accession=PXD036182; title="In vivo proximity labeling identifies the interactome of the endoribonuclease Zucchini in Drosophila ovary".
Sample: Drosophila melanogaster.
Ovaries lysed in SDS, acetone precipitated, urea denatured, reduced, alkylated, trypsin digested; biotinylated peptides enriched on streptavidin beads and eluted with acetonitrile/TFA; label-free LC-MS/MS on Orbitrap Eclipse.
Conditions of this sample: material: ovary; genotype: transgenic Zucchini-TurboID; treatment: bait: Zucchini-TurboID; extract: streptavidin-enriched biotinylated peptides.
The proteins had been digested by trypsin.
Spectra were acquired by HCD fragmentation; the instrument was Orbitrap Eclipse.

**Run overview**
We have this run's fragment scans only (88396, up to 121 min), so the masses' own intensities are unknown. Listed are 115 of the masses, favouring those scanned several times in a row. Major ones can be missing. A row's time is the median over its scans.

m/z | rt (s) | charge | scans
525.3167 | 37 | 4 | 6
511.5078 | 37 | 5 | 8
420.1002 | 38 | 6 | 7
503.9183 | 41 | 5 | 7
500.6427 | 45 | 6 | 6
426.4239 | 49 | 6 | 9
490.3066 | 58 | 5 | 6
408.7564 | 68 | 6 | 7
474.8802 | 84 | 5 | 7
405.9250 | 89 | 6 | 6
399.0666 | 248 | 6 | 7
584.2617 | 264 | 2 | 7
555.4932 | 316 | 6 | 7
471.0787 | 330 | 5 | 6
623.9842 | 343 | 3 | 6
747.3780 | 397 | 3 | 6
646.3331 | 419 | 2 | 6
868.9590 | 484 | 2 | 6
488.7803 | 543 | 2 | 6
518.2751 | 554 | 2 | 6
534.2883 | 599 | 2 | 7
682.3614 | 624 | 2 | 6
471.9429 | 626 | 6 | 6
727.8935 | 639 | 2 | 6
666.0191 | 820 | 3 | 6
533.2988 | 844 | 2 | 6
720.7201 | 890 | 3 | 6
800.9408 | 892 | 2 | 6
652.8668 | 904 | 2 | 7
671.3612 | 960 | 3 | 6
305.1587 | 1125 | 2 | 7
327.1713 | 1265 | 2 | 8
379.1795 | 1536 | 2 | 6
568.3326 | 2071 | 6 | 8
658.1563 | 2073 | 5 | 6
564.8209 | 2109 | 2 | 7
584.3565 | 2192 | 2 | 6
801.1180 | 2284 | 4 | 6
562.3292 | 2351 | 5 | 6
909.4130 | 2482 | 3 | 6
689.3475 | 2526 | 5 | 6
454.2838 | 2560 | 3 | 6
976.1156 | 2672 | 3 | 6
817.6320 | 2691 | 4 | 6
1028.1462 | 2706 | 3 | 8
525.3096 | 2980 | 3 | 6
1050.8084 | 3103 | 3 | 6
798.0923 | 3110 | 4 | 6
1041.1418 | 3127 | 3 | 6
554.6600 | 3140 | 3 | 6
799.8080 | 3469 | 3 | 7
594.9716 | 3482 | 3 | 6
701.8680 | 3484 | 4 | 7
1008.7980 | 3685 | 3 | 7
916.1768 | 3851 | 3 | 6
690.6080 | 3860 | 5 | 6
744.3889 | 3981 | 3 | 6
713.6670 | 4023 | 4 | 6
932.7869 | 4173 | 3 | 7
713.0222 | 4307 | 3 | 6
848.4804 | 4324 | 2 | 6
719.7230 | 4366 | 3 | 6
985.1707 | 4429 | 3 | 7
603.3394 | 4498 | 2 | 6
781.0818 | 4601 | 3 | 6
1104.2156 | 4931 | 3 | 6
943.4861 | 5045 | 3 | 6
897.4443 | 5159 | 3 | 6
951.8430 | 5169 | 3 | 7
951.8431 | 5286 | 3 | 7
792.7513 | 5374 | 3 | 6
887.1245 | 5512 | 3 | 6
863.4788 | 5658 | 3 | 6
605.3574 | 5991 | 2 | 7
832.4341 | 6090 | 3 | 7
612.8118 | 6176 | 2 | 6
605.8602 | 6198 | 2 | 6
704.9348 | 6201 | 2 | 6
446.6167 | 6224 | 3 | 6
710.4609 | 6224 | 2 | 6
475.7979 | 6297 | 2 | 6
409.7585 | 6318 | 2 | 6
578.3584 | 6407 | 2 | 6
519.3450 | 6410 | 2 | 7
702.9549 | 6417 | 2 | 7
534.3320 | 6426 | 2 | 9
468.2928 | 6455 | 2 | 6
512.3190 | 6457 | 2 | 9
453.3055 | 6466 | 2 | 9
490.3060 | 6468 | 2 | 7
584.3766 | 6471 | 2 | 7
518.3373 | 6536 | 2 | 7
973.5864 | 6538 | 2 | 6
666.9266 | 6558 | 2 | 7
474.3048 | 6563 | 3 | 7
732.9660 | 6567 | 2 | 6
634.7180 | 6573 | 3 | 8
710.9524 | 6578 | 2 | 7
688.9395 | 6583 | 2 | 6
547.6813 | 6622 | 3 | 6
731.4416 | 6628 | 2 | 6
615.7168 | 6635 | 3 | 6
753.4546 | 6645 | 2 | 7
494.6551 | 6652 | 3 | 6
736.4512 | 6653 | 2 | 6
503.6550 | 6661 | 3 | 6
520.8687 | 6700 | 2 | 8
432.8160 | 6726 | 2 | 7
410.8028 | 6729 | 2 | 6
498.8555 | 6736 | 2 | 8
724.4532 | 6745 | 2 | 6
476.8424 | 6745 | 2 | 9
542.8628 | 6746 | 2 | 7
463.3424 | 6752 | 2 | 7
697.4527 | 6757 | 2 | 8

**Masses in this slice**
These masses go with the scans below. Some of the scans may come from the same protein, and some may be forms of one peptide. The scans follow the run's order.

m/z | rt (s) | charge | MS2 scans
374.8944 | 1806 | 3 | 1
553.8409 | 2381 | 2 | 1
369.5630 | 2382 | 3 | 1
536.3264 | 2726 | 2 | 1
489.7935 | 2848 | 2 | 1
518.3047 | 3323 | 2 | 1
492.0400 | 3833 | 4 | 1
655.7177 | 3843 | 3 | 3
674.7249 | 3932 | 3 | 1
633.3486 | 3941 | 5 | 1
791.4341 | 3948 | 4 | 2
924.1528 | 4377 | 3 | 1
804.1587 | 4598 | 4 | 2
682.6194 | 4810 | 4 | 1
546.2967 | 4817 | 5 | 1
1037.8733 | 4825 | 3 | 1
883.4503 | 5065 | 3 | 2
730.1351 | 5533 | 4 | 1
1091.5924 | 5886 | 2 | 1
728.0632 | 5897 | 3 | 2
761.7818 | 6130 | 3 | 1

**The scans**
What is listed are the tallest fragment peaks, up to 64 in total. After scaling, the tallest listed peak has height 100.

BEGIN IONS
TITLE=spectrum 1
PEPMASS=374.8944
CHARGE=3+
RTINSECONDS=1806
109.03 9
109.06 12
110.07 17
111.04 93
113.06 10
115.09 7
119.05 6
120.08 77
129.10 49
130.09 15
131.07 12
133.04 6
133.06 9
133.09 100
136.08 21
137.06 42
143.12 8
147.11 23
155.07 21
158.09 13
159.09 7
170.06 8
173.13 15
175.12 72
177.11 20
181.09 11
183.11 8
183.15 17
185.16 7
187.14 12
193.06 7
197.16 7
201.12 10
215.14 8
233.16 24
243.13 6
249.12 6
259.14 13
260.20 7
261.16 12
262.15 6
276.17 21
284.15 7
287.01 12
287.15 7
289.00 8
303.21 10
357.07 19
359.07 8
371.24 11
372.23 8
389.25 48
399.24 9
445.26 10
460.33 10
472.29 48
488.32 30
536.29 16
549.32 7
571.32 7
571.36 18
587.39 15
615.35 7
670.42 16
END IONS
Matches: {"KFIVVM(+15.99)LTR": 0.98}
Source protein: UV excision repair protein RAD23 (Rad23, Q9XZE0)
Fragment ions: 175.12 y1; 536.29 y4; 276.17 b2; 389.25 b3; 488.32 b4; 587.39 b5; 158.09 y1-NH3; 472.29 y4-CH4SO; 571.36 y5-CH4SO; 670.42 y6-CH4SO; 259.14 b2-NH3; 371.24 b3-H2O; 372.23 b3-NH3; 460.33 a4; 120.08 Imm-F

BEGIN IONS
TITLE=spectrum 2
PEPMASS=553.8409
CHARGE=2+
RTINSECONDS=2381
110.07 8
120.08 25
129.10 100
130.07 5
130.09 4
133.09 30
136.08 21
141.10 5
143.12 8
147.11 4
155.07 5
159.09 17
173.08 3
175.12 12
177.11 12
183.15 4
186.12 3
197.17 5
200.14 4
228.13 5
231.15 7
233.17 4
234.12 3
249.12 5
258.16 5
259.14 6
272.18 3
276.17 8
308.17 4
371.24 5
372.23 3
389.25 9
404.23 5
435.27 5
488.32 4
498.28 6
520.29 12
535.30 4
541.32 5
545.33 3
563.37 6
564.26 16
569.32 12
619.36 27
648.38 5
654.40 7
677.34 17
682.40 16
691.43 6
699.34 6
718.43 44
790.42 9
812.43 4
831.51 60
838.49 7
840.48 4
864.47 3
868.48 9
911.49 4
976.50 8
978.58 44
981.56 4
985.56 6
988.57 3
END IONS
Relative to scan 1, the neutral mass is about 15.99 Da lighter. Recurring here: that scan's b2, b3, b4 and y1. Shifted by that mass: that scan's y4 to 520.29.
Matches: {"KFIVVMLTR": 0.99}
Source protein: UV excision repair protein RAD23 (Rad23, Q9XZE0)
Fragment ions: 175.12 y1; 520.29 y4; 619.36 y5; 978.58 y8; 276.17 b2; 389.25 b3; 488.32 b4; 718.43 b6; 831.51 b7; 258.16 b2-H2O; 259.14 b2-NH3; 371.24 b3-H2O; 372.23 b3-NH3; 545.33 precursor-NH3^2; 120.08 Imm-F
Probably mixed in: RVNQAIWLLC(+57.02)TGAR, charge 3, m/z 553.30; its peaks: 404.23 y4; 498.28 b4; 564.26 y5; 569.32 b5; 677.34 y6; 682.40 b6; 790.42 y7; 868.48 b7; 976.50 y8; 981.56 b8

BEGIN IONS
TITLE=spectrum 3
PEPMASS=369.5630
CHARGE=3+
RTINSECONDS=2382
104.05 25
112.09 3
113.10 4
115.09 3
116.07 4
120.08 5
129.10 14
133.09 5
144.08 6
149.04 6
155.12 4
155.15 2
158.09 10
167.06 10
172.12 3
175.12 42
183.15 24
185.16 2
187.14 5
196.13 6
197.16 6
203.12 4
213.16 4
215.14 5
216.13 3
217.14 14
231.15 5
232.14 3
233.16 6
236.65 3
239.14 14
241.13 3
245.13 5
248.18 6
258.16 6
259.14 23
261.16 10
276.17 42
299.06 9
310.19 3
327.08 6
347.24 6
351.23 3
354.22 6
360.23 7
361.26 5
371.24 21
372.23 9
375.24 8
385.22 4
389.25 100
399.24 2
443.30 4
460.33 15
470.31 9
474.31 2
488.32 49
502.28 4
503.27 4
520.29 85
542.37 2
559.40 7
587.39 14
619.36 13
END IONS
Same neutral mass as scan 2, in a different charge state and at about the same time. Recurring here: scan 2's b2, b3, b4, y1, y4 and y5.
Matches: {"KFIVVMLTR": 0.99}
Source protein: UV excision repair protein RAD23 (Rad23, Q9XZE0)
Fragment ions: 175.12 y1; 520.29 y4; 619.36 y5; 276.17 b2; 389.25 b3; 488.32 b4; 587.39 b5; 158.09 y1-NH3; 502.28 y4-H2O; 503.27 y4-NH3; 258.16 b2-H2O; 259.14 b2-NH3; 371.24 b3-H2O; 372.23 b3-NH3; 470.31 b4-H2O; 248.18 a2; 361.26 a3; 460.33 a4; 559.40 a5; 185.16 internal-IV-CO; 187.14 internal-LT-CO; 213.16 internal-IV; 215.14 internal-LT; 217.14 internal-ML-CO; 233.16 internal-FI-CO; 245.13 internal-ML; 261.16 internal-FI; 360.23 internal-FIV; 104.05 Imm-M; 112.09 Imm-R-NH3; 120.08 Imm-F

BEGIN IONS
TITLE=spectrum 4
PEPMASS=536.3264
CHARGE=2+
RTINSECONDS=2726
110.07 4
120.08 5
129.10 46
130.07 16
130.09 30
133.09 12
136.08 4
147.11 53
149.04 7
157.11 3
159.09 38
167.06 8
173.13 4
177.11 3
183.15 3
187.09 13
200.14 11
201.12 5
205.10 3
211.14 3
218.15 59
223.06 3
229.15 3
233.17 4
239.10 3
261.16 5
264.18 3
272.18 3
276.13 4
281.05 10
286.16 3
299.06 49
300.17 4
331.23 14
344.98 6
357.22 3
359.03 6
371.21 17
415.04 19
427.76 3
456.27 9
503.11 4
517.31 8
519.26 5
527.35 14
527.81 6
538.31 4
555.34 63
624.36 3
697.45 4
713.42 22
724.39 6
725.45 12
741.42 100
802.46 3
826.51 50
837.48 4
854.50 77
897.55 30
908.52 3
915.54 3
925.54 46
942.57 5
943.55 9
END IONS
Matches: {"RLWVWLAK": 0.99}
Source protein: Adenylosuccinate lyase (Adsl, Q95SP9)
Fragment ions: 147.11 y1; 218.15 y2; 331.23 y3; 517.31 y4; 802.46 y6; 915.54 y7; 456.27 b3; 555.34 b4; 741.42 b5; 371.21 b5^2; 854.50 b6; 427.76 b6^2; 925.54 b7; 129.10 y1-H2O; 130.09 y1-NH3; 200.14 y2-H2O; 201.12 y2-NH3; 538.31 b4-NH3; 724.39 b5-NH3; 837.48 b6-NH3; 908.52 b7-NH3; 527.35 a4; 713.42 a5; 826.51 a6; 897.55 a7; 527.81 precursor-NH3^2; 272.18 internal-LW-CO; 286.16 internal-WV; 300.17 internal-LW; 159.09 Imm-W

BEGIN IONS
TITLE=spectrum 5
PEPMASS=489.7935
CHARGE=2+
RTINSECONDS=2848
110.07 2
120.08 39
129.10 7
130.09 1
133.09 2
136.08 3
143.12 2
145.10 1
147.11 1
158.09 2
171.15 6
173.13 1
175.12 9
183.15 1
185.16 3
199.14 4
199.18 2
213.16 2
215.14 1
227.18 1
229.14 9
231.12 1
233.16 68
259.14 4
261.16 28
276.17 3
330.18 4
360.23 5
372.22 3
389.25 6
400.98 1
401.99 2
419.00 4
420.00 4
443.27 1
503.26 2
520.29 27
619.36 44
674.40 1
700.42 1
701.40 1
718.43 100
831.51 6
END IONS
Against scan 3, this peptide measures about 128.09 Da lighter. Shared peaks include that scan's y1, y4 and y5. Shifted by that mass: that scan's b3 to 261.16 (b2 here), b4 to 360.23 (b3 here).
Matches: {"FIVVMLTR": 0.99}
Source protein: UV excision repair protein RAD23 (Rad23, Q9XZE0)
Fragment ions: 175.12 y1; 276.17 y2; 389.25 y3; 520.29 y4; 619.36 y5; 718.43 y6; 831.51 y7; 261.16 b2; 360.23 b3; 158.09 y1-NH3; 259.14 y2-NH3; 372.22 y3-NH3; 503.26 y4-NH3; 700.42 y6-H2O; 701.40 y6-NH3; 233.16 a2; 171.15 internal-VV-CO; 185.16 internal-IV-CO; 199.14 internal-VV; 213.16 internal-IV; 215.14 internal-LT; 231.12 internal-VM; 330.18 internal-VVM; 443.27 internal-IVVM; 120.08 Imm-F

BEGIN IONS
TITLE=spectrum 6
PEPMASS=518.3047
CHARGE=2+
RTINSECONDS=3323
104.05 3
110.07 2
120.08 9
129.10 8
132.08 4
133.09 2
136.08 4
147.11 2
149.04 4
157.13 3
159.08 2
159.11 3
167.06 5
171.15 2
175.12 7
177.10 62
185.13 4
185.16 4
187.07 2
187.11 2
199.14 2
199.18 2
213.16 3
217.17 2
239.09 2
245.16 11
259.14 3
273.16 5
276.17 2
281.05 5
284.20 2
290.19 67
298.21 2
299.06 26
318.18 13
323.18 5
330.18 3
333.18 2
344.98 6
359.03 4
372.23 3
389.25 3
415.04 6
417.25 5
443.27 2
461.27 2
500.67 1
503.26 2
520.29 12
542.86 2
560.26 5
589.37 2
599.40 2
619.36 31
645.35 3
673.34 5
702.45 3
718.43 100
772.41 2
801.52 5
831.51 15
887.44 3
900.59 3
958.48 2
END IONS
Against scan 5, this peptide measures about 57.02 Da heavier. Shared peaks include scan 5's y1, y2, y3, y4, y5, y6 and y7. Moved by the same mass: that scan's b2 to 318.18, b3 to 417.25.
Matches: {"(+57.02)-FIVVMLTR": 0.85}
Source protein: UV excision repair protein RAD23 (Rad23, Q9XZE0)
Fragment ions: 175.12 y1; 276.17 y2; 389.25 y3; 520.29 y4; 619.36 y5; 718.43 y6; 831.51 y7; 318.18 b2; 417.25 b3; 259.14 y2-NH3; 372.23 y3-NH3; 503.26 y4-NH3; 177.10 a1; 290.19 a2; 171.15 internal-VV-CO; 185.16 internal-IV-CO; 199.14 internal-VV; 213.16 internal-IV; 330.18 internal-VVM; 443.27 internal-IVVM; 104.05 Imm-M; 120.08 Imm-F

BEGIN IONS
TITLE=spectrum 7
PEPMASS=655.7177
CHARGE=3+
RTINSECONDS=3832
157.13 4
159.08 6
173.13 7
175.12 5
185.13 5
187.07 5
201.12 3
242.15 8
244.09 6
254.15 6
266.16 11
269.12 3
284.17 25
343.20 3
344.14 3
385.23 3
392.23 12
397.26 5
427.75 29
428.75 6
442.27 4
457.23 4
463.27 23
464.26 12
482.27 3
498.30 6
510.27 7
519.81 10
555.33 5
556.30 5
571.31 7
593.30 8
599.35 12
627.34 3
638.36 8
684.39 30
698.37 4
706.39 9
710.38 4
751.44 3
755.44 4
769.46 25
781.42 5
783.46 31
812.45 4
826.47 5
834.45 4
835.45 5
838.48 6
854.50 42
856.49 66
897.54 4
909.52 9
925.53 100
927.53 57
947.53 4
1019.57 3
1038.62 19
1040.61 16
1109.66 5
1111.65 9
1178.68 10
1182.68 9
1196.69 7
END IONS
Matches: {"KVDVEIVAALASLGTTIHK": 0.99}
Source protein: Adenylosuccinate lyase (Adsl, Q95SP9)
Fragment ions: 284.17 y2; 397.26 y3; 498.30 y4; 599.35 y5; 769.46 y7; 385.23 y7^2; 856.49 y8; 428.75 y8^2; 927.53 y9; 464.26 y9^2; 1040.61 y10; 1111.65 y11; 1182.68 y12; 343.20 b3; 442.27 b4; 571.31 b5; 684.39 b6; 783.46 b7; 392.23 b7^2; 854.50 b8; 427.75 b8^2; 925.53 b9; 463.27 b9^2; 1038.62 b10; 519.81 b10^2; 1109.66 b11; 555.33 b11^2; 1196.69 b12; 266.16 y2-H2O; 638.36 y6-H2O; 751.44 y7-H2O; 838.48 y8-H2O; 909.52 y9-H2O; 1178.68 b12-H2O; 897.54 a9; 157.13 internal-AL-CO; 159.08 internal-AS; 173.13 internal-SL-CO; 185.13 internal-AL; 201.12 internal-SL; 242.15 internal-VAA; 344.14 internal-DVE; 457.23 internal-DVEI
Probably mixed in: ADGALLLMEAKKENIALQLEAAFR, charge 4, m/z 654.61; its peaks: 175.12 y1; 187.07 b2; 244.09 b3; 593.30 y5; 706.39 y6; 834.45 y7; 947.53 y8

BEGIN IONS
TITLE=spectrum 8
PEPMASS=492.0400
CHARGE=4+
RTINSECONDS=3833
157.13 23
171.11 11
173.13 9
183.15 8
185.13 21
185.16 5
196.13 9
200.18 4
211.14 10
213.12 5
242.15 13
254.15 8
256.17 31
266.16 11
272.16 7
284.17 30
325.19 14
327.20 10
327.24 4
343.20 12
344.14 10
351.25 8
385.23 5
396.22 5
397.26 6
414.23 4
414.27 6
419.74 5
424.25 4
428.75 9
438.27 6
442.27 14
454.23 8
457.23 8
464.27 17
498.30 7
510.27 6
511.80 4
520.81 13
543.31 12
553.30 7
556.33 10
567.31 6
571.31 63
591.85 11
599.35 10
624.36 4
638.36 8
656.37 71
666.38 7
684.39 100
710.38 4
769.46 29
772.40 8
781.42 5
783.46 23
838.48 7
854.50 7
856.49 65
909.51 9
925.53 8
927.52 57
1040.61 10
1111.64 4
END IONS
The same neutral mass as scan 7, at another charge and at about the same time. Shared peaks include that scan's y7, y7^2, y8, y8^2, y9, y9^2, y10 and y11.
Matches: {"KVDVEIVAALASLGTTIHK": 0.99}
Source protein: Adenylosuccinate lyase (Adsl, Q95SP9)
Fragment ions: 284.17 y2; 397.26 y3; 498.30 y4; 599.35 y5; 656.37 y6; 769.46 y7; 385.23 y7^2; 856.49 y8; 428.75 y8^2; 927.52 y9; 464.27 y9^2; 1040.61 y10; 520.81 y10^2; 1111.64 y11; 556.33 y11^2; 591.85 y12^2; 343.20 b3; 442.27 b4; 571.31 b5; 684.39 b6; 783.46 b7; 854.50 b8; 925.53 b9; 266.16 y2-H2O; 638.36 y6-H2O; 838.48 y8-H2O; 419.74 y8-H2O^2; 909.51 y9-H2O; 511.80 y10-H2O^2; 211.14 b2-NH3; 325.19 b3-H2O; 424.25 b4-H2O; 213.12 b4-NH3^2; 553.30 b5-H2O; 666.38 b6-H2O; 200.18 a2; 414.27 a4; 543.31 a5; 157.13 internal-AL-CO; 171.11 internal-VA; 185.13 internal-AL; 242.15 internal-VAA; 254.15 internal-LAS-H2O; 256.17 internal-AAL; 272.16 internal-LAS; 327.20 internal-AALA; 344.14 internal-DVE; 457.23 internal-DVEI

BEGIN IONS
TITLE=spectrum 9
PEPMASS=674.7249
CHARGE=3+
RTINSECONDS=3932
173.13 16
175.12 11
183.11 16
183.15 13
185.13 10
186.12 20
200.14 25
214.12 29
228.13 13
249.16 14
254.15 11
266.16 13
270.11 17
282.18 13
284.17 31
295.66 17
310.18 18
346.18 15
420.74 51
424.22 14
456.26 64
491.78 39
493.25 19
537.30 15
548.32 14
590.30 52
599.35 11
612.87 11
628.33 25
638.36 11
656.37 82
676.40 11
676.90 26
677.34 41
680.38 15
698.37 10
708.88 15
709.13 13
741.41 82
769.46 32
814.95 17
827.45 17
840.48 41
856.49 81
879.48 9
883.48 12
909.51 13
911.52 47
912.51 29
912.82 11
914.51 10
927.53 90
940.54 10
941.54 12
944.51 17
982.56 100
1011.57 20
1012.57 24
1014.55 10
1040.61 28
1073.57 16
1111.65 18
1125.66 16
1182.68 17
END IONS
Compared with scan 7, this peptide measures about 57.02 Da heavier. The peaks in common include scan 7's y2, y5, y7, y8, y9, y10, y11 and y12. Shifted by that mass, divided by the ion's charge: that scan's b5 to 628.33, b6 to 741.41, b7 to 840.48, b7^2 to 420.74, b8 to 911.52.
Matches: {"K(+57.02)VDVEIVAALASLGTTIHK": 0.65, "(+57.02)-KVDVEIVAALASLGTTIHK": 0.25}
Localization is not certain.
Source protein: Adenylosuccinate lyase (Adsl, Q95SP9)
Fragment ions under the best match: 284.17 y2; 599.35 y5; 656.37 y6; 769.46 y7; 856.49 y8; 927.53 y9; 1040.61 y10; 1111.65 y11; 1182.68 y12; 628.33 b5; 741.41 b6; 840.48 b7; 420.74 b7^2; 911.52 b8; 456.26 b8^2; 982.56 b9; 491.78 b9^2; 548.32 b10^2; 266.16 y2-H2O; 638.36 y6-H2O; 909.51 y9-H2O; 185.13 internal-AL

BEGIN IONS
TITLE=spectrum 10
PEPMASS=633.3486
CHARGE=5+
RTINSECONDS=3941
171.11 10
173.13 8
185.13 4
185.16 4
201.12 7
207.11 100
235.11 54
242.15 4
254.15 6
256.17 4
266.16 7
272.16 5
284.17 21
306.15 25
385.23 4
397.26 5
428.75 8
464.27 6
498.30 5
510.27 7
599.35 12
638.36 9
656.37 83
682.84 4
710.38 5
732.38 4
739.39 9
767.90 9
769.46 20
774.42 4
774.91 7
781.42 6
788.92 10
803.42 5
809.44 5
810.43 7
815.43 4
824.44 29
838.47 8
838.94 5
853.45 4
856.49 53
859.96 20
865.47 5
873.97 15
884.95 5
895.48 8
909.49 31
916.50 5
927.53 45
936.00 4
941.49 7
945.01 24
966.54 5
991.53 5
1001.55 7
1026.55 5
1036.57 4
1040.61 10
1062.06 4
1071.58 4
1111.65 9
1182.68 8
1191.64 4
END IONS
Compared with scan 7, the neutral mass is about 1197.58 Da heavier. Shared peaks include that scan's y7^2, y8, y8^2, y9, y9^2, y10, y11 and y12. Moved by the same mass, divided by the ion's charge: scan 7's b8^2 to 1026.55 (b19^2 here), b9^2 to 1062.06 (b20^2 here).
Matches: {"AYAVTGQTYSRKVDVEIVAALASLGTTIHK": 0.99}
Source protein: Adenylosuccinate lyase (Adsl, Q95SP9)
Fragment ions: 284.17 y2; 397.26 y3; 498.30 y4; 599.35 y5; 656.37 y6; 769.46 y7; 385.23 y7^2; 856.49 y8; 428.75 y8^2; 927.53 y9; 464.27 y9^2; 1040.61 y10; 1111.65 y11; 1182.68 y12; 235.11 b2; 306.15 b3; 884.95 b16^2; 941.49 b17^2; 1026.55 b19^2; 1062.06 b20^2; 266.16 y2-H2O; 638.36 y6-H2O; 838.47 y8-H2O; 207.11 a2; 171.11 internal-AV; 173.13 internal-VT-CO; 185.13 internal-AL; 201.12 internal-VT; 242.15 internal-VAA; 254.15 internal-AVT-H2O; 256.17 internal-AAL; 272.16 internal-AVT

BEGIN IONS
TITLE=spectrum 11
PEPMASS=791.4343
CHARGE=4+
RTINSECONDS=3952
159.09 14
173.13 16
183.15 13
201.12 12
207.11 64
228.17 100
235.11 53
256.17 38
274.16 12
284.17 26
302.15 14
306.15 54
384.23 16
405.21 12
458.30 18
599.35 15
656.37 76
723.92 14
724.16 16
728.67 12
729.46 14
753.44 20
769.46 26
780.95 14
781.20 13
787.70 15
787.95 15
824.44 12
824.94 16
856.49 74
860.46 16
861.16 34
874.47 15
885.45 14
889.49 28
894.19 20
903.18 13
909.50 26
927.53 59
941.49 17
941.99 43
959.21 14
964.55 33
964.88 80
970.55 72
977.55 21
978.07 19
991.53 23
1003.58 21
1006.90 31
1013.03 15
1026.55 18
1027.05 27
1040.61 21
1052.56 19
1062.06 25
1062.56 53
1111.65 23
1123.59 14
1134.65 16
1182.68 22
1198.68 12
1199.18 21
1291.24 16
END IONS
Same neutral mass as scan 10, at another charge and at about the same time. Recurring here: scan 10's y5, y6, y7, y8, y9, y10, y11 and y12.
Matches: {"AYAVTGQTYSRKVDVEIVAALASLGTTIHK": 0.90}
Source protein: Adenylosuccinate lyase (Adsl, Q95SP9)
Fragment ions: 284.17 y2; 599.35 y5; 656.37 y6; 769.46 y7; 856.49 y8; 927.53 y9; 1040.61 y10; 1111.65 y11; 1182.68 y12; 235.11 b2; 306.15 b3; 405.21 b4; 941.49 b17^2; 1026.55 b19^2; 1062.06 b20^2; 753.44 y15-H2O^2; 207.11 a2; 256.17 internal-AAL; 1027.05 b19^2 isotope; 1062.56 b20^2 isotope

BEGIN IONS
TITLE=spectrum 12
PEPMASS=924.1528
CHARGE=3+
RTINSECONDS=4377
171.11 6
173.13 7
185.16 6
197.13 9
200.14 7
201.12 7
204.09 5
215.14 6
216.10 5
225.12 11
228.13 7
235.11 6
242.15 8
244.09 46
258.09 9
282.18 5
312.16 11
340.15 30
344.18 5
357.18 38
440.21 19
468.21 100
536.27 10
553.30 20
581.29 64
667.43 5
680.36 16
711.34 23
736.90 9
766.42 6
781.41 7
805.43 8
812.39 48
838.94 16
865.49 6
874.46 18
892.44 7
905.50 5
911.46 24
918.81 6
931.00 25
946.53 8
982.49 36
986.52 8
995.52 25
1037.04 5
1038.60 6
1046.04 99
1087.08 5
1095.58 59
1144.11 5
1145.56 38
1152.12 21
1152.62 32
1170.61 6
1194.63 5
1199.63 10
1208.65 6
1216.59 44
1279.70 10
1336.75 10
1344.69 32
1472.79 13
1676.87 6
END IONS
Matches: {"(-17.03)-QLDQLVTELAGFKKAYAVTGQTYSR": 0.99}
Source protein: Adenylosuccinate lyase (Adsl, Q95SP9)
Fragment ions: 711.34 y6; 812.39 y7; 911.46 y8; 982.49 y9; 1145.56 y10; 1216.59 y11; 1344.69 y12; 1472.79 y13; 736.90 y13^2; 1676.87 y15; 838.94 y15^2; 874.46 y16^2; 931.00 y17^2; 995.52 y18^2; 1046.04 y19^2; 1095.58 y20^2; 1152.12 y21^2; 225.12 b2; 340.15 b3; 468.21 b4; 581.29 b5; 680.36 b6; 781.41 b7; 986.52 y18-H2O^2; 1037.04 y19-H2O^2; 892.44 b8-H2O; 197.13 a2; 312.16 a3; 440.21 a4; 553.30 a5; 171.11 internal-AV; 173.13 internal-VT-CO; 200.14 internal-KA; 201.12 internal-VT; 216.10 internal-DQ-CO; 235.11 internal-AY; 242.15 internal-QL; 244.09 internal-DQ; 344.18 internal-TEL; 357.18 internal-LDQ; 1152.62 y21^2 isotope

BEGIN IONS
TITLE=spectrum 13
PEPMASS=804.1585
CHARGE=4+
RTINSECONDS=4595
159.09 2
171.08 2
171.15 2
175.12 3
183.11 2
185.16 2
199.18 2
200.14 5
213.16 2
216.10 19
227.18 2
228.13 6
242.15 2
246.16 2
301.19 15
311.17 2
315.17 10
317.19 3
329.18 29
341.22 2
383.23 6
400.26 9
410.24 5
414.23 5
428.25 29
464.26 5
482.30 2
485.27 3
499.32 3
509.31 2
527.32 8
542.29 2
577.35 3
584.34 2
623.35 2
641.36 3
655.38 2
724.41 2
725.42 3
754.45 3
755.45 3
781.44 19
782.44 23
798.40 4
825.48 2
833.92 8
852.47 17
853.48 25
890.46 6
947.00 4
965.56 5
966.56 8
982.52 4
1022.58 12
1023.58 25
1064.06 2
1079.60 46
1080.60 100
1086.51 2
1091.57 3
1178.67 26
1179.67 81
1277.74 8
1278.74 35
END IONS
Matches: {"LLATEMGPSDAYALLAANVMYDLSRRENK isolated at M+1": 0.90}
Source protein: Phagocyte signaling-impaired protein (psidin, Q9VDQ7)
Fragment ions: 798.40 y13^2; 833.92 y14^2; 890.46 y15^2; 947.00 y16^2; 982.52 y17^2; 1064.06 y18^2; 227.18 b2; 1086.51 b11; 199.18 a2

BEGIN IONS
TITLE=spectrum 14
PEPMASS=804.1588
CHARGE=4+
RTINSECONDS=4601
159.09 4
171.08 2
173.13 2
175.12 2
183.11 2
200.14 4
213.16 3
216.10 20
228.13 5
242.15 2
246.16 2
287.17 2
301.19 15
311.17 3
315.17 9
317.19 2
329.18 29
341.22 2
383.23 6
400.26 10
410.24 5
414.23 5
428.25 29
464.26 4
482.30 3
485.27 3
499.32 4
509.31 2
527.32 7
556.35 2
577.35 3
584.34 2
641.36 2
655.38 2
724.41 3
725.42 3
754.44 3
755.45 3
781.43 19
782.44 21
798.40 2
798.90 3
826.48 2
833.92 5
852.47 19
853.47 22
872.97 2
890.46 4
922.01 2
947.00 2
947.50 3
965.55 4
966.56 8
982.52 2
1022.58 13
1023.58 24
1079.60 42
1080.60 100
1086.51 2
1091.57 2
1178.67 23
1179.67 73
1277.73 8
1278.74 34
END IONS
Matches: {"LLATEMGPSDAYALLAANVMYDLSRRENK isolated at M+1": 0.60}
Source protein: Phagocyte signaling-impaired protein (psidin, Q9VDQ7), if the peptide is right
Fragment ions: 798.40 y13^2; 833.92 y14^2; 890.46 y15^2; 947.00 y16^2; 982.52 y17^2; 1086.51 b11; 798.90 y13^2 isotope; 947.50 y16^2 isotope

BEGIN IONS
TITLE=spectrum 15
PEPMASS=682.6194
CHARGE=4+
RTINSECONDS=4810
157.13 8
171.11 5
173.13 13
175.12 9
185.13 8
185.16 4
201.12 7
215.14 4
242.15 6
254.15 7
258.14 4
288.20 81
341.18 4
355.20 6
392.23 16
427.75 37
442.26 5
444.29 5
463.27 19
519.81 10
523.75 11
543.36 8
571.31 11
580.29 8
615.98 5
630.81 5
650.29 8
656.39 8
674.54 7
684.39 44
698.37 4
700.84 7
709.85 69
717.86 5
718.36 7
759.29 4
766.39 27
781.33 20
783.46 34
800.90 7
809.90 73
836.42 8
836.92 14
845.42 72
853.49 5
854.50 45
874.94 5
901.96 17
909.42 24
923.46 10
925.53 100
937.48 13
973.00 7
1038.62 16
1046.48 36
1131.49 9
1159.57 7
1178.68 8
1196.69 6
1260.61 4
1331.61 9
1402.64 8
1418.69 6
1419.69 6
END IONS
Relative to scan 7, the neutral mass is about 762.32 Da heavier. The peaks in common include that scan's b7^2, b8, b8^2, b9, b9^2, b10, b10^2 and b12. Shifted by that mass, divided by the ion's charge: scan 7's y2 to 1046.48 (y8 here), y3 to 1159.57 (y9 here), y4 to 1260.61 (y10 here), y7^2 to 766.39 (y13^2 here), y8^2 to 809.90 (y14^2 here).
Matches: {"KVDVEIVAALASLGTTIHKMC(+57.02)SDLR": 0.99}
Source protein: Adenylosuccinate lyase (Adsl, Q95SP9)
Fragment ions: 175.12 y1; 288.20 y2; 650.29 y5; 781.33 y6; 909.42 y7; 1046.48 y8; 523.75 y8^2; 1159.57 y9; 580.29 y9^2; 1260.61 y10; 630.81 y10^2; 1418.69 y12; 709.85 y12^2; 766.39 y13^2; 809.90 y14^2; 845.42 y15^2; 901.96 y16^2; 937.48 y17^2; 973.00 y18^2; 442.26 b4; 571.31 b5; 684.39 b6; 783.46 b7; 392.23 b7^2; 854.50 b8; 427.75 b8^2; 925.53 b9; 463.27 b9^2; 1038.62 b10; 519.81 b10^2; 1196.69 b12; 700.84 y12-H2O^2; 800.90 y14-H2O^2; 836.42 y15-H2O^2; 1178.68 b12-H2O; 157.13 internal-AL-CO; 171.11 internal-VA; 173.13 internal-SL-CO; 185.13 internal-AL; 201.12 internal-SL; 215.14 internal-TI; 242.15 internal-VAA; 258.14 internal-SLG; 836.92 y15-H2O^2 isotope; 1419.69 y12 isotope

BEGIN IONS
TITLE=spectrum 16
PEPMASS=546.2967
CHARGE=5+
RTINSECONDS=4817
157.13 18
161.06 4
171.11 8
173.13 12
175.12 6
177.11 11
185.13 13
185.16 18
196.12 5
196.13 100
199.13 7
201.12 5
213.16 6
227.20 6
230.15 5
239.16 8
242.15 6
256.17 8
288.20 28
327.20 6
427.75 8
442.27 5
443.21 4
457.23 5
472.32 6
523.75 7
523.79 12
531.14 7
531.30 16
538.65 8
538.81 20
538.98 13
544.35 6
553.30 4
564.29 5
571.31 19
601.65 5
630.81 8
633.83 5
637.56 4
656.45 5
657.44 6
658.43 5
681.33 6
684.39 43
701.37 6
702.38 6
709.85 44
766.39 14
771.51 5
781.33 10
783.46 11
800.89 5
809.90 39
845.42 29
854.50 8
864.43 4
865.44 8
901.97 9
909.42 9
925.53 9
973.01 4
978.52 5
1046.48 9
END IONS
The same neutral mass as scan 15, in a different charge state and at about the same time. The peaks in common include that scan's y8^2, y10^2, y12^2, y13^2, y14^2, y15^2, y16^2 and y18^2.
Matches: {"KVDVEIVAALASLGTTIHKMC(+57.02)SDLR": 0.99}
Source protein: Adenylosuccinate lyase (Adsl, Q95SP9)
Fragment ions: 175.12 y1; 288.20 y2; 781.33 y6; 909.42 y7; 1046.48 y8; 523.75 y8^2; 630.81 y10^2; 681.33 y11^2; 709.85 y12^2; 766.39 y13^2; 809.90 y14^2; 845.42 y15^2; 901.97 y16^2; 601.65 y16^3; 973.01 y18^2; 442.27 b4; 571.31 b5; 684.39 b6; 783.46 b7; 854.50 b8; 427.75 b8^2; 925.53 b9; 553.30 b5-H2O; 157.13 internal-AL-CO; 171.11 internal-VA; 173.13 internal-SL-CO; 185.13 internal-AL; 185.16 internal-IV-CO; 201.12 internal-SL; 213.16 internal-IV; 242.15 internal-VAA; 256.17 internal-AAL; 327.20 internal-AALA; 443.21 internal-VDVE; 457.23 internal-DVEI

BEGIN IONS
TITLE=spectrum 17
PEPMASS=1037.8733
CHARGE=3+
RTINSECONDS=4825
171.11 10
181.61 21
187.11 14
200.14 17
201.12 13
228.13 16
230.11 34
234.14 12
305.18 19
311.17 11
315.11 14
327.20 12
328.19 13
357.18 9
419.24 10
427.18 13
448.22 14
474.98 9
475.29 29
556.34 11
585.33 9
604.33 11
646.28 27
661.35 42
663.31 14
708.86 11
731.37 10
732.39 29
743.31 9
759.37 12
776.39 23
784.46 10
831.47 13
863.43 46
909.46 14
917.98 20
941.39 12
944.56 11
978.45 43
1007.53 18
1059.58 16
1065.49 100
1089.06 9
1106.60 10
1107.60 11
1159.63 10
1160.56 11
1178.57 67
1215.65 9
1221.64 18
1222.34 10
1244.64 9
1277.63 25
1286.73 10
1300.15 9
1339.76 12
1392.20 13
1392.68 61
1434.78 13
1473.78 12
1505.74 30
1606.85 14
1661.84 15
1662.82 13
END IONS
Matches: {"LGYNTNIFQGKTLGVIDVLSDMAGEGLASK": 0.99}
Source protein: Elongator complex protein 6 (Elp6, Q9VFW4)
Fragment ions: 234.14 y2; 305.18 y3; 475.29 y5; 604.33 y6; 661.35 y7; 732.39 y8; 863.43 y9; 978.45 y10; 1065.49 y11; 1178.57 y12; 1277.63 y13; 1392.68 y14; 1505.74 y15; 1661.84 y17; 171.11 b2; 448.22 b4; 663.31 b6; 776.39 b7; 1606.85 b15; 917.98 b17^2; 201.12 y4-NH3^2; 1160.56 y12-H2O; 646.28 b6-NH3; 759.37 b7-NH3; 909.46 b17-NH3^2; 200.14 internal-NI-CO; 228.13 internal-NI; 328.19 internal-VID; 357.18 internal-GEGL

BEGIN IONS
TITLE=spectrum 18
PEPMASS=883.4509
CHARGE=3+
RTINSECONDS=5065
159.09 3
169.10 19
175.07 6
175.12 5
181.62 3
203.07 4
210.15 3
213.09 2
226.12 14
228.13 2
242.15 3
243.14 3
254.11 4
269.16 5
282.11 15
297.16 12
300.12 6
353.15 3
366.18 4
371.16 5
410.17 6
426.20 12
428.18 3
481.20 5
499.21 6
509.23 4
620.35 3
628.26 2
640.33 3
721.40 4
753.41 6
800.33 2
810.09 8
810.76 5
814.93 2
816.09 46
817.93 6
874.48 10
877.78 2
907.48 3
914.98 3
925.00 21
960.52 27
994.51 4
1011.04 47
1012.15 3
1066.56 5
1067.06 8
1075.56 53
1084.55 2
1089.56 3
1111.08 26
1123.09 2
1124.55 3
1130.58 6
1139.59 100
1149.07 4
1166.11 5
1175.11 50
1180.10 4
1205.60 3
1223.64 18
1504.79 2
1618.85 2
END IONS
Matches: {"DSPAGAETATLELLRESWTGLFQR": 0.99}
Source protein: Phagocyte signaling-impaired protein (psidin, Q9VDQ7)
Fragment ions: 175.12 y1; 620.35 y5; 721.40 y6; 907.48 y7; 994.51 y8; 640.33 y10^2; 753.41 y12^2; 817.93 y13^2; 874.48 y14^2; 925.00 y15^2; 960.52 y16^2; 1011.04 y17^2; 1075.56 y18^2; 1111.08 y19^2; 1139.59 y20^2; 1175.11 y21^2; 1223.64 y22^2; 816.09 y22^3; 203.07 b2; 300.12 b3; 371.16 b4; 428.18 b5; 499.21 b6; 628.26 b7; 1066.56 y18-H2O^2; 1067.06 y18-NH3^2; 1130.58 y20-H2O^2; 1166.11 y21-H2O^2; 282.11 b3-H2O; 353.15 b4-H2O; 410.17 b5-H2O; 481.20 b6-H2O; 175.07 a2; 877.78 precursor-NH3^3; 169.10 internal-PA; 226.12 internal-PAG; 297.16 internal-PAGA; 426.20 internal-PAGAE; 159.09 Imm-W

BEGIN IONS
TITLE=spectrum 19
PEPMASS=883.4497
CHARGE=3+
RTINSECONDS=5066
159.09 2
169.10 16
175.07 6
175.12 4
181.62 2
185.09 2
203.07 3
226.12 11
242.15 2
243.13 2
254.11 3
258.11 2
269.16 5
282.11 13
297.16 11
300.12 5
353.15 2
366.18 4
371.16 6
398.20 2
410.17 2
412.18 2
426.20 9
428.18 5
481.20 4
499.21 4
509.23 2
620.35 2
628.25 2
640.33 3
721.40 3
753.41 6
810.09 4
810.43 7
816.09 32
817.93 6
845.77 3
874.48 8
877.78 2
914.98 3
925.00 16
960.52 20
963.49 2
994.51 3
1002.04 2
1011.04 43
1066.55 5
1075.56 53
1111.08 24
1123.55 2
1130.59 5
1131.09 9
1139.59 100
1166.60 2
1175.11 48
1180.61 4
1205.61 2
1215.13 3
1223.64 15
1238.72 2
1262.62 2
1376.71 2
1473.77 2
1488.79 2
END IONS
The same precursor as scan 18 and at about the same time. Recurring here: scan 18's y16^2, y17^2, y18^2, y19^2, y20^2, y21^2, y22^2 and y22^3.
Matches: {"DSPAGAETATLELLRESWTGLFQR": 0.99}
Source protein: Phagocyte signaling-impaired protein (psidin, Q9VDQ7)
Fragment ions: 175.12 y1; 620.35 y5; 721.40 y6; 994.51 y8; 1123.55 y9; 640.33 y10^2; 753.41 y12^2; 817.93 y13^2; 874.48 y14^2; 925.00 y15^2; 960.52 y16^2; 1011.04 y17^2; 1075.56 y18^2; 1111.08 y19^2; 1139.59 y20^2; 1175.11 y21^2; 1223.64 y22^2; 816.09 y22^3; 203.07 b2; 300.12 b3; 371.16 b4; 428.18 b5; 499.21 b6; 628.25 b7; 1262.62 y10-NH3; 1488.79 y12-NH3; 1002.04 y17-H2O^2; 1066.55 y18-H2O^2; 1130.59 y20-H2O^2; 1131.09 y20-NH3^2; 1166.60 y21-NH3^2; 1215.13 y22-NH3^2; 282.11 b3-H2O; 353.15 b4-H2O; 410.17 b5-H2O; 481.20 b6-H2O; 175.07 a2; 877.78 precursor-NH3^3; 169.10 internal-PA; 185.09 internal-SP; 226.12 internal-PAG; 243.13 internal-LE; 258.11 internal-GAE; 297.16 internal-PAGA; 426.20 internal-PAGAE; 159.09 Imm-W

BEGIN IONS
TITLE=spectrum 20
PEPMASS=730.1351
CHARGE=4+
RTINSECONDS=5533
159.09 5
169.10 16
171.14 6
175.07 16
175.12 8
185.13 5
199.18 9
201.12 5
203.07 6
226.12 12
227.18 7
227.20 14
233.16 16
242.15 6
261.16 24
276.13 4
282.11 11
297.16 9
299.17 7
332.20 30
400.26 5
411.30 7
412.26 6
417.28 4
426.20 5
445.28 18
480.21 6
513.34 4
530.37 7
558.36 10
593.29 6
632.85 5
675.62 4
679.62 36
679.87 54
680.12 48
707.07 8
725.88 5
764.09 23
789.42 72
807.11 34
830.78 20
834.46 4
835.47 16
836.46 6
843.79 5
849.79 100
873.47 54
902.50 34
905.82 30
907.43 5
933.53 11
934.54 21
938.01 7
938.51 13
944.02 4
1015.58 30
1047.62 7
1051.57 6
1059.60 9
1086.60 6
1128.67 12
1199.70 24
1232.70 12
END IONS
Compared with scan 18, the neutral mass is about 269.18 Da heavier. Shared peaks include that scan's b2 and y1. Moved by the same mass, divided by the ion's charge: scan 18's y15^2 to 1059.60 (y17^2 here), y22^3 to 905.82 (y24^3 here).
Matches: {"DSPAGAETATLELLRESWTGLFQRLR": 0.90}
Source protein: Phagocyte signaling-impaired protein (psidin, Q9VDQ7)
Fragment ions: 175.12 y1; 1059.60 y17^2; 764.09 y19^3; 807.11 y20^3; 830.78 y21^3; 849.79 y22^3; 873.47 y23^3; 905.82 y24^3; 679.62 y24^4; 203.07 b2; 944.02 y15-NH3^2; 1086.60 y18-NH3^2; 282.11 b3-H2O; 175.07 a2; 725.88 precursor-NH3^4; 226.12 internal-PAG; 297.16 internal-PAGA; 426.20 internal-PAGAE; 159.09 Imm-W; 679.87 y24^4 isotope; 680.12 y24^4 2nd isotope
Probably mixed in: LFALLLPVLSDMK, charge 2, m/z 730.43; its peaks: 261.16 b2; 332.20 b3; 445.28 b4; 480.21 y4; 558.36 b5; 789.42 y7; 902.50 y8; 1015.58 y9; 1128.67 y10; 1199.70 y11

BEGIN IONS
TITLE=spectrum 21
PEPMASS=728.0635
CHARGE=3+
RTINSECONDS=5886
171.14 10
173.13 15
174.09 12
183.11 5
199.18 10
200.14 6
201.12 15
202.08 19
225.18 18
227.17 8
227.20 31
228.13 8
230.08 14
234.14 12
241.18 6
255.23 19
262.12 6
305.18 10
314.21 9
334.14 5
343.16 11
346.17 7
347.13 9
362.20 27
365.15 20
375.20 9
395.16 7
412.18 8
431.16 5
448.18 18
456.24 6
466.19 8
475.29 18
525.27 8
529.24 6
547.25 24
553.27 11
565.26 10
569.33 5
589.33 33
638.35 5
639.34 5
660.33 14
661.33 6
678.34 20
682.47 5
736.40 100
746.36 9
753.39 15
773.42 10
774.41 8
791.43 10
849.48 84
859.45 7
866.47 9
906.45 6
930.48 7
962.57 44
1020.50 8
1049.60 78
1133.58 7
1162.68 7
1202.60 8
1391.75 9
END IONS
Matches: {"NSYTVLIDNLSILFNLGASK": 0.99}
Source protein: Elongator complex protein 6 (Elp6, Q9VFW4)
Fragment ions: 234.14 y2; 305.18 y3; 362.20 y4; 475.29 y5; 589.33 y6; 736.40 y7; 849.48 y8; 962.57 y9; 1049.60 y10; 1162.68 y11; 1391.75 y13; 202.08 b2; 365.15 b3; 466.19 b4; 565.26 b5; 678.34 b6; 791.43 b7; 906.45 b8; 1020.50 b9; 1133.58 b10; 347.13 b3-H2O; 448.18 b4-H2O; 547.25 b5-H2O; 660.33 b6-H2O; 773.42 b7-H2O; 774.41 b7-NH3; 1202.60 b11-H2O; 174.09 a2; 173.13 internal-TV-CO; 183.11 internal-TV-H2O; 199.18 internal-LI-CO; 200.14 internal-NL-CO; 201.12 internal-TV; 227.17 internal-LI; 228.13 internal-NL; 230.08 internal-DN; 262.12 internal-FN; 314.21 internal-TVL; 343.16 internal-IDN; 375.20 internal-LFN; 456.24 internal-LIDN

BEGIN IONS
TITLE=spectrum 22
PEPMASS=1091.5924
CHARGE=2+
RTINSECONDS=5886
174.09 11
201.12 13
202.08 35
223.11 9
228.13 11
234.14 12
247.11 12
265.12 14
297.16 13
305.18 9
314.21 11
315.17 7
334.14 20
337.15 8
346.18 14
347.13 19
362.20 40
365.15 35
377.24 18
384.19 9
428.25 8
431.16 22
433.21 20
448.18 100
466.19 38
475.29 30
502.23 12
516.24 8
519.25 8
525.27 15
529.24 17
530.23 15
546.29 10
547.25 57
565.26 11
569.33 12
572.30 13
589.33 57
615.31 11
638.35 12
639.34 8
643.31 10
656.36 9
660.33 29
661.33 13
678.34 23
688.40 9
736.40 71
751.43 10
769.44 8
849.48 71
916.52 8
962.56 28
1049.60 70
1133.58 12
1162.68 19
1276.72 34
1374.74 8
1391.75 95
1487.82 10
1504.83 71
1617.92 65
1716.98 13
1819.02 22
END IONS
The same neutral mass as scan 21, in a different charge state and at about the same time. Recurring here: that scan's y5, y6, y7, y8, y9, y10, y11 and y13.
Matches: {"NSYTVLIDNLSILFNLGASK": 0.99}
Source protein: Elongator complex protein 6 (Elp6, Q9VFW4)
Fragment ions: 234.14 y2; 305.18 y3; 362.20 y4; 475.29 y5; 589.33 y6; 736.40 y7; 849.48 y8; 962.56 y9; 1049.60 y10; 1162.68 y11; 1276.72 y12; 1391.75 y13; 1504.83 y14; 1617.92 y15; 1716.98 y16; 202.08 b2; 365.15 b3; 466.19 b4; 565.26 b5; 678.34 b6; 1133.58 b10; 572.30 y6-NH3; 1374.74 y13-NH3; 347.13 b3-H2O; 448.18 b4-H2O; 547.25 b5-H2O; 660.33 b6-H2O; 174.09 a2; 337.15 a3; 201.12 internal-TV; 228.13 internal-NL; 247.11 internal-YT-H2O; 265.12 internal-YT; 297.16 internal-NLS-H2O; 314.21 internal-TVL; 315.17 internal-NLS; 428.25 internal-NLSI

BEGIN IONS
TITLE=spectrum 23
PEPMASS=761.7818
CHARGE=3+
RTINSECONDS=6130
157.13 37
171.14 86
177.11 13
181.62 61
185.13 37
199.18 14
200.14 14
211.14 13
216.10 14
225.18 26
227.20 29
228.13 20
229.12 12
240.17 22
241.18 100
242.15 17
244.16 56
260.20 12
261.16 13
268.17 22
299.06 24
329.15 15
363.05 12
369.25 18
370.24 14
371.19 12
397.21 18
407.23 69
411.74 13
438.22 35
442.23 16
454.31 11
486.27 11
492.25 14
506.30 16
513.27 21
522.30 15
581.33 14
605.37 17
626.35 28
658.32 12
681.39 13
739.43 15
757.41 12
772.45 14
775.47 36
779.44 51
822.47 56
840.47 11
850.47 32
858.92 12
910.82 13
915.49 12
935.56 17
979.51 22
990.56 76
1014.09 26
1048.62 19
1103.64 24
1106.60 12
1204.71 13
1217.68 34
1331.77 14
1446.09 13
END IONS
Matches: {"LAADAALLTLLNISQGLVVYPK": 0.99}
Source protein: Adenylosuccinate lyase (Adsl, Q95SP9)
Fragment ions: 244.16 y2; 407.23 y3; 506.30 y4; 605.37 y5; 775.47 y7; 990.56 y9; 1103.64 y10; 1217.68 y11; 185.13 b2; 371.19 b4; 442.23 b5; 513.27 b6; 626.35 b7; 739.43 b8; 822.47 b9-H2O; 935.56 b10-H2O; 157.13 a2; 329.15 internal-AADA; 369.25 internal-AALL

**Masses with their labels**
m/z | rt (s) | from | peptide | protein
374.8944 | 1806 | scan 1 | KFIVVM(+15.99)LTR | Rad23
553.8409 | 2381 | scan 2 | KFIVVMLTR | Rad23
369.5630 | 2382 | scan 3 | KFIVVMLTR | Rad23
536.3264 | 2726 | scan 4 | RLWVWLAK | Adsl
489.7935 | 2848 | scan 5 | FIVVMLTR | Rad23
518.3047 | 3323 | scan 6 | (+57.02)-FIVVMLTR | Rad23
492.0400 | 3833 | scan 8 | KVDVEIVAALASLGTTIHK | Adsl
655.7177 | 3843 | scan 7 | KVDVEIVAALASLGTTIHK | Adsl
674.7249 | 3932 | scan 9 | K(+57.02)VDVEIVAALASLGTTIHK (site uncertain) | Adsl
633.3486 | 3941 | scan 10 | AYAVTGQTYSRKVDVEIVAALASLGTTIHK | Adsl
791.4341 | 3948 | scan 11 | AYAVTGQTYSRKVDVEIVAALASLGTTIHK | Adsl
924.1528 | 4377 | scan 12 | (-17.03)-QLDQLVTELAGFKKAYAVTGQTYSR | Adsl
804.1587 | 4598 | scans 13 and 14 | LLATEMGPSDAYALLAANVMYDLSRRENK isolated at M+1 | psidin
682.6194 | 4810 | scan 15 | KVDVEIVAALASLGTTIHKMC(+57.02)SDLR | Adsl
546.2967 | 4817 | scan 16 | KVDVEIVAALASLGTTIHKMC(+57.02)SDLR | Adsl
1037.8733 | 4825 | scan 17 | LGYNTNIFQGKTLGVIDVLSDMAGEGLASK | Elp6
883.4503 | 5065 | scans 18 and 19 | DSPAGAETATLELLRESWTGLFQR | psidin
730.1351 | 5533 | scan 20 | DSPAGAETATLELLRESWTGLFQRLR | psidin
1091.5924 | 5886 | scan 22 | NSYTVLIDNLSILFNLGASK | Elp6
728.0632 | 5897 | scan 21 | NSYTVLIDNLSILFNLGASK | Elp6
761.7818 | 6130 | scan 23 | LAADAALLTLLNISQGLVVYPK | Adsl

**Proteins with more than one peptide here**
- Scans 1, 2, 3, 5 and 6: 2 peptides of UV excision repair protein RAD23 (Rad23, Q9XZE0). These scans cover residues 67-75 of its 414 residues.
- Scans 4, 7, 8, 9, 10, 11, 12, 15, 16 and 23: 6 peptides of Adenylosuccinate lyase (Adsl, Q95SP9). These scans cover residues 36-43, 216-265 and 341-362 of its 481 residues.
- Scans 13, 18, 19 and 20: 3 peptides of Phagocyte signaling-impaired protein (psidin, Q9VDQ7). These scans cover residues 443-471 and 698-723 of its 948 residues. Scan 14 may belong here too.
- Scans 17, 21 and 22: 2 peptides of Elongator complex protein 6 (Elp6, Q9VFW4). These scans cover residues 68-97 and 127-146 of its 251 residues.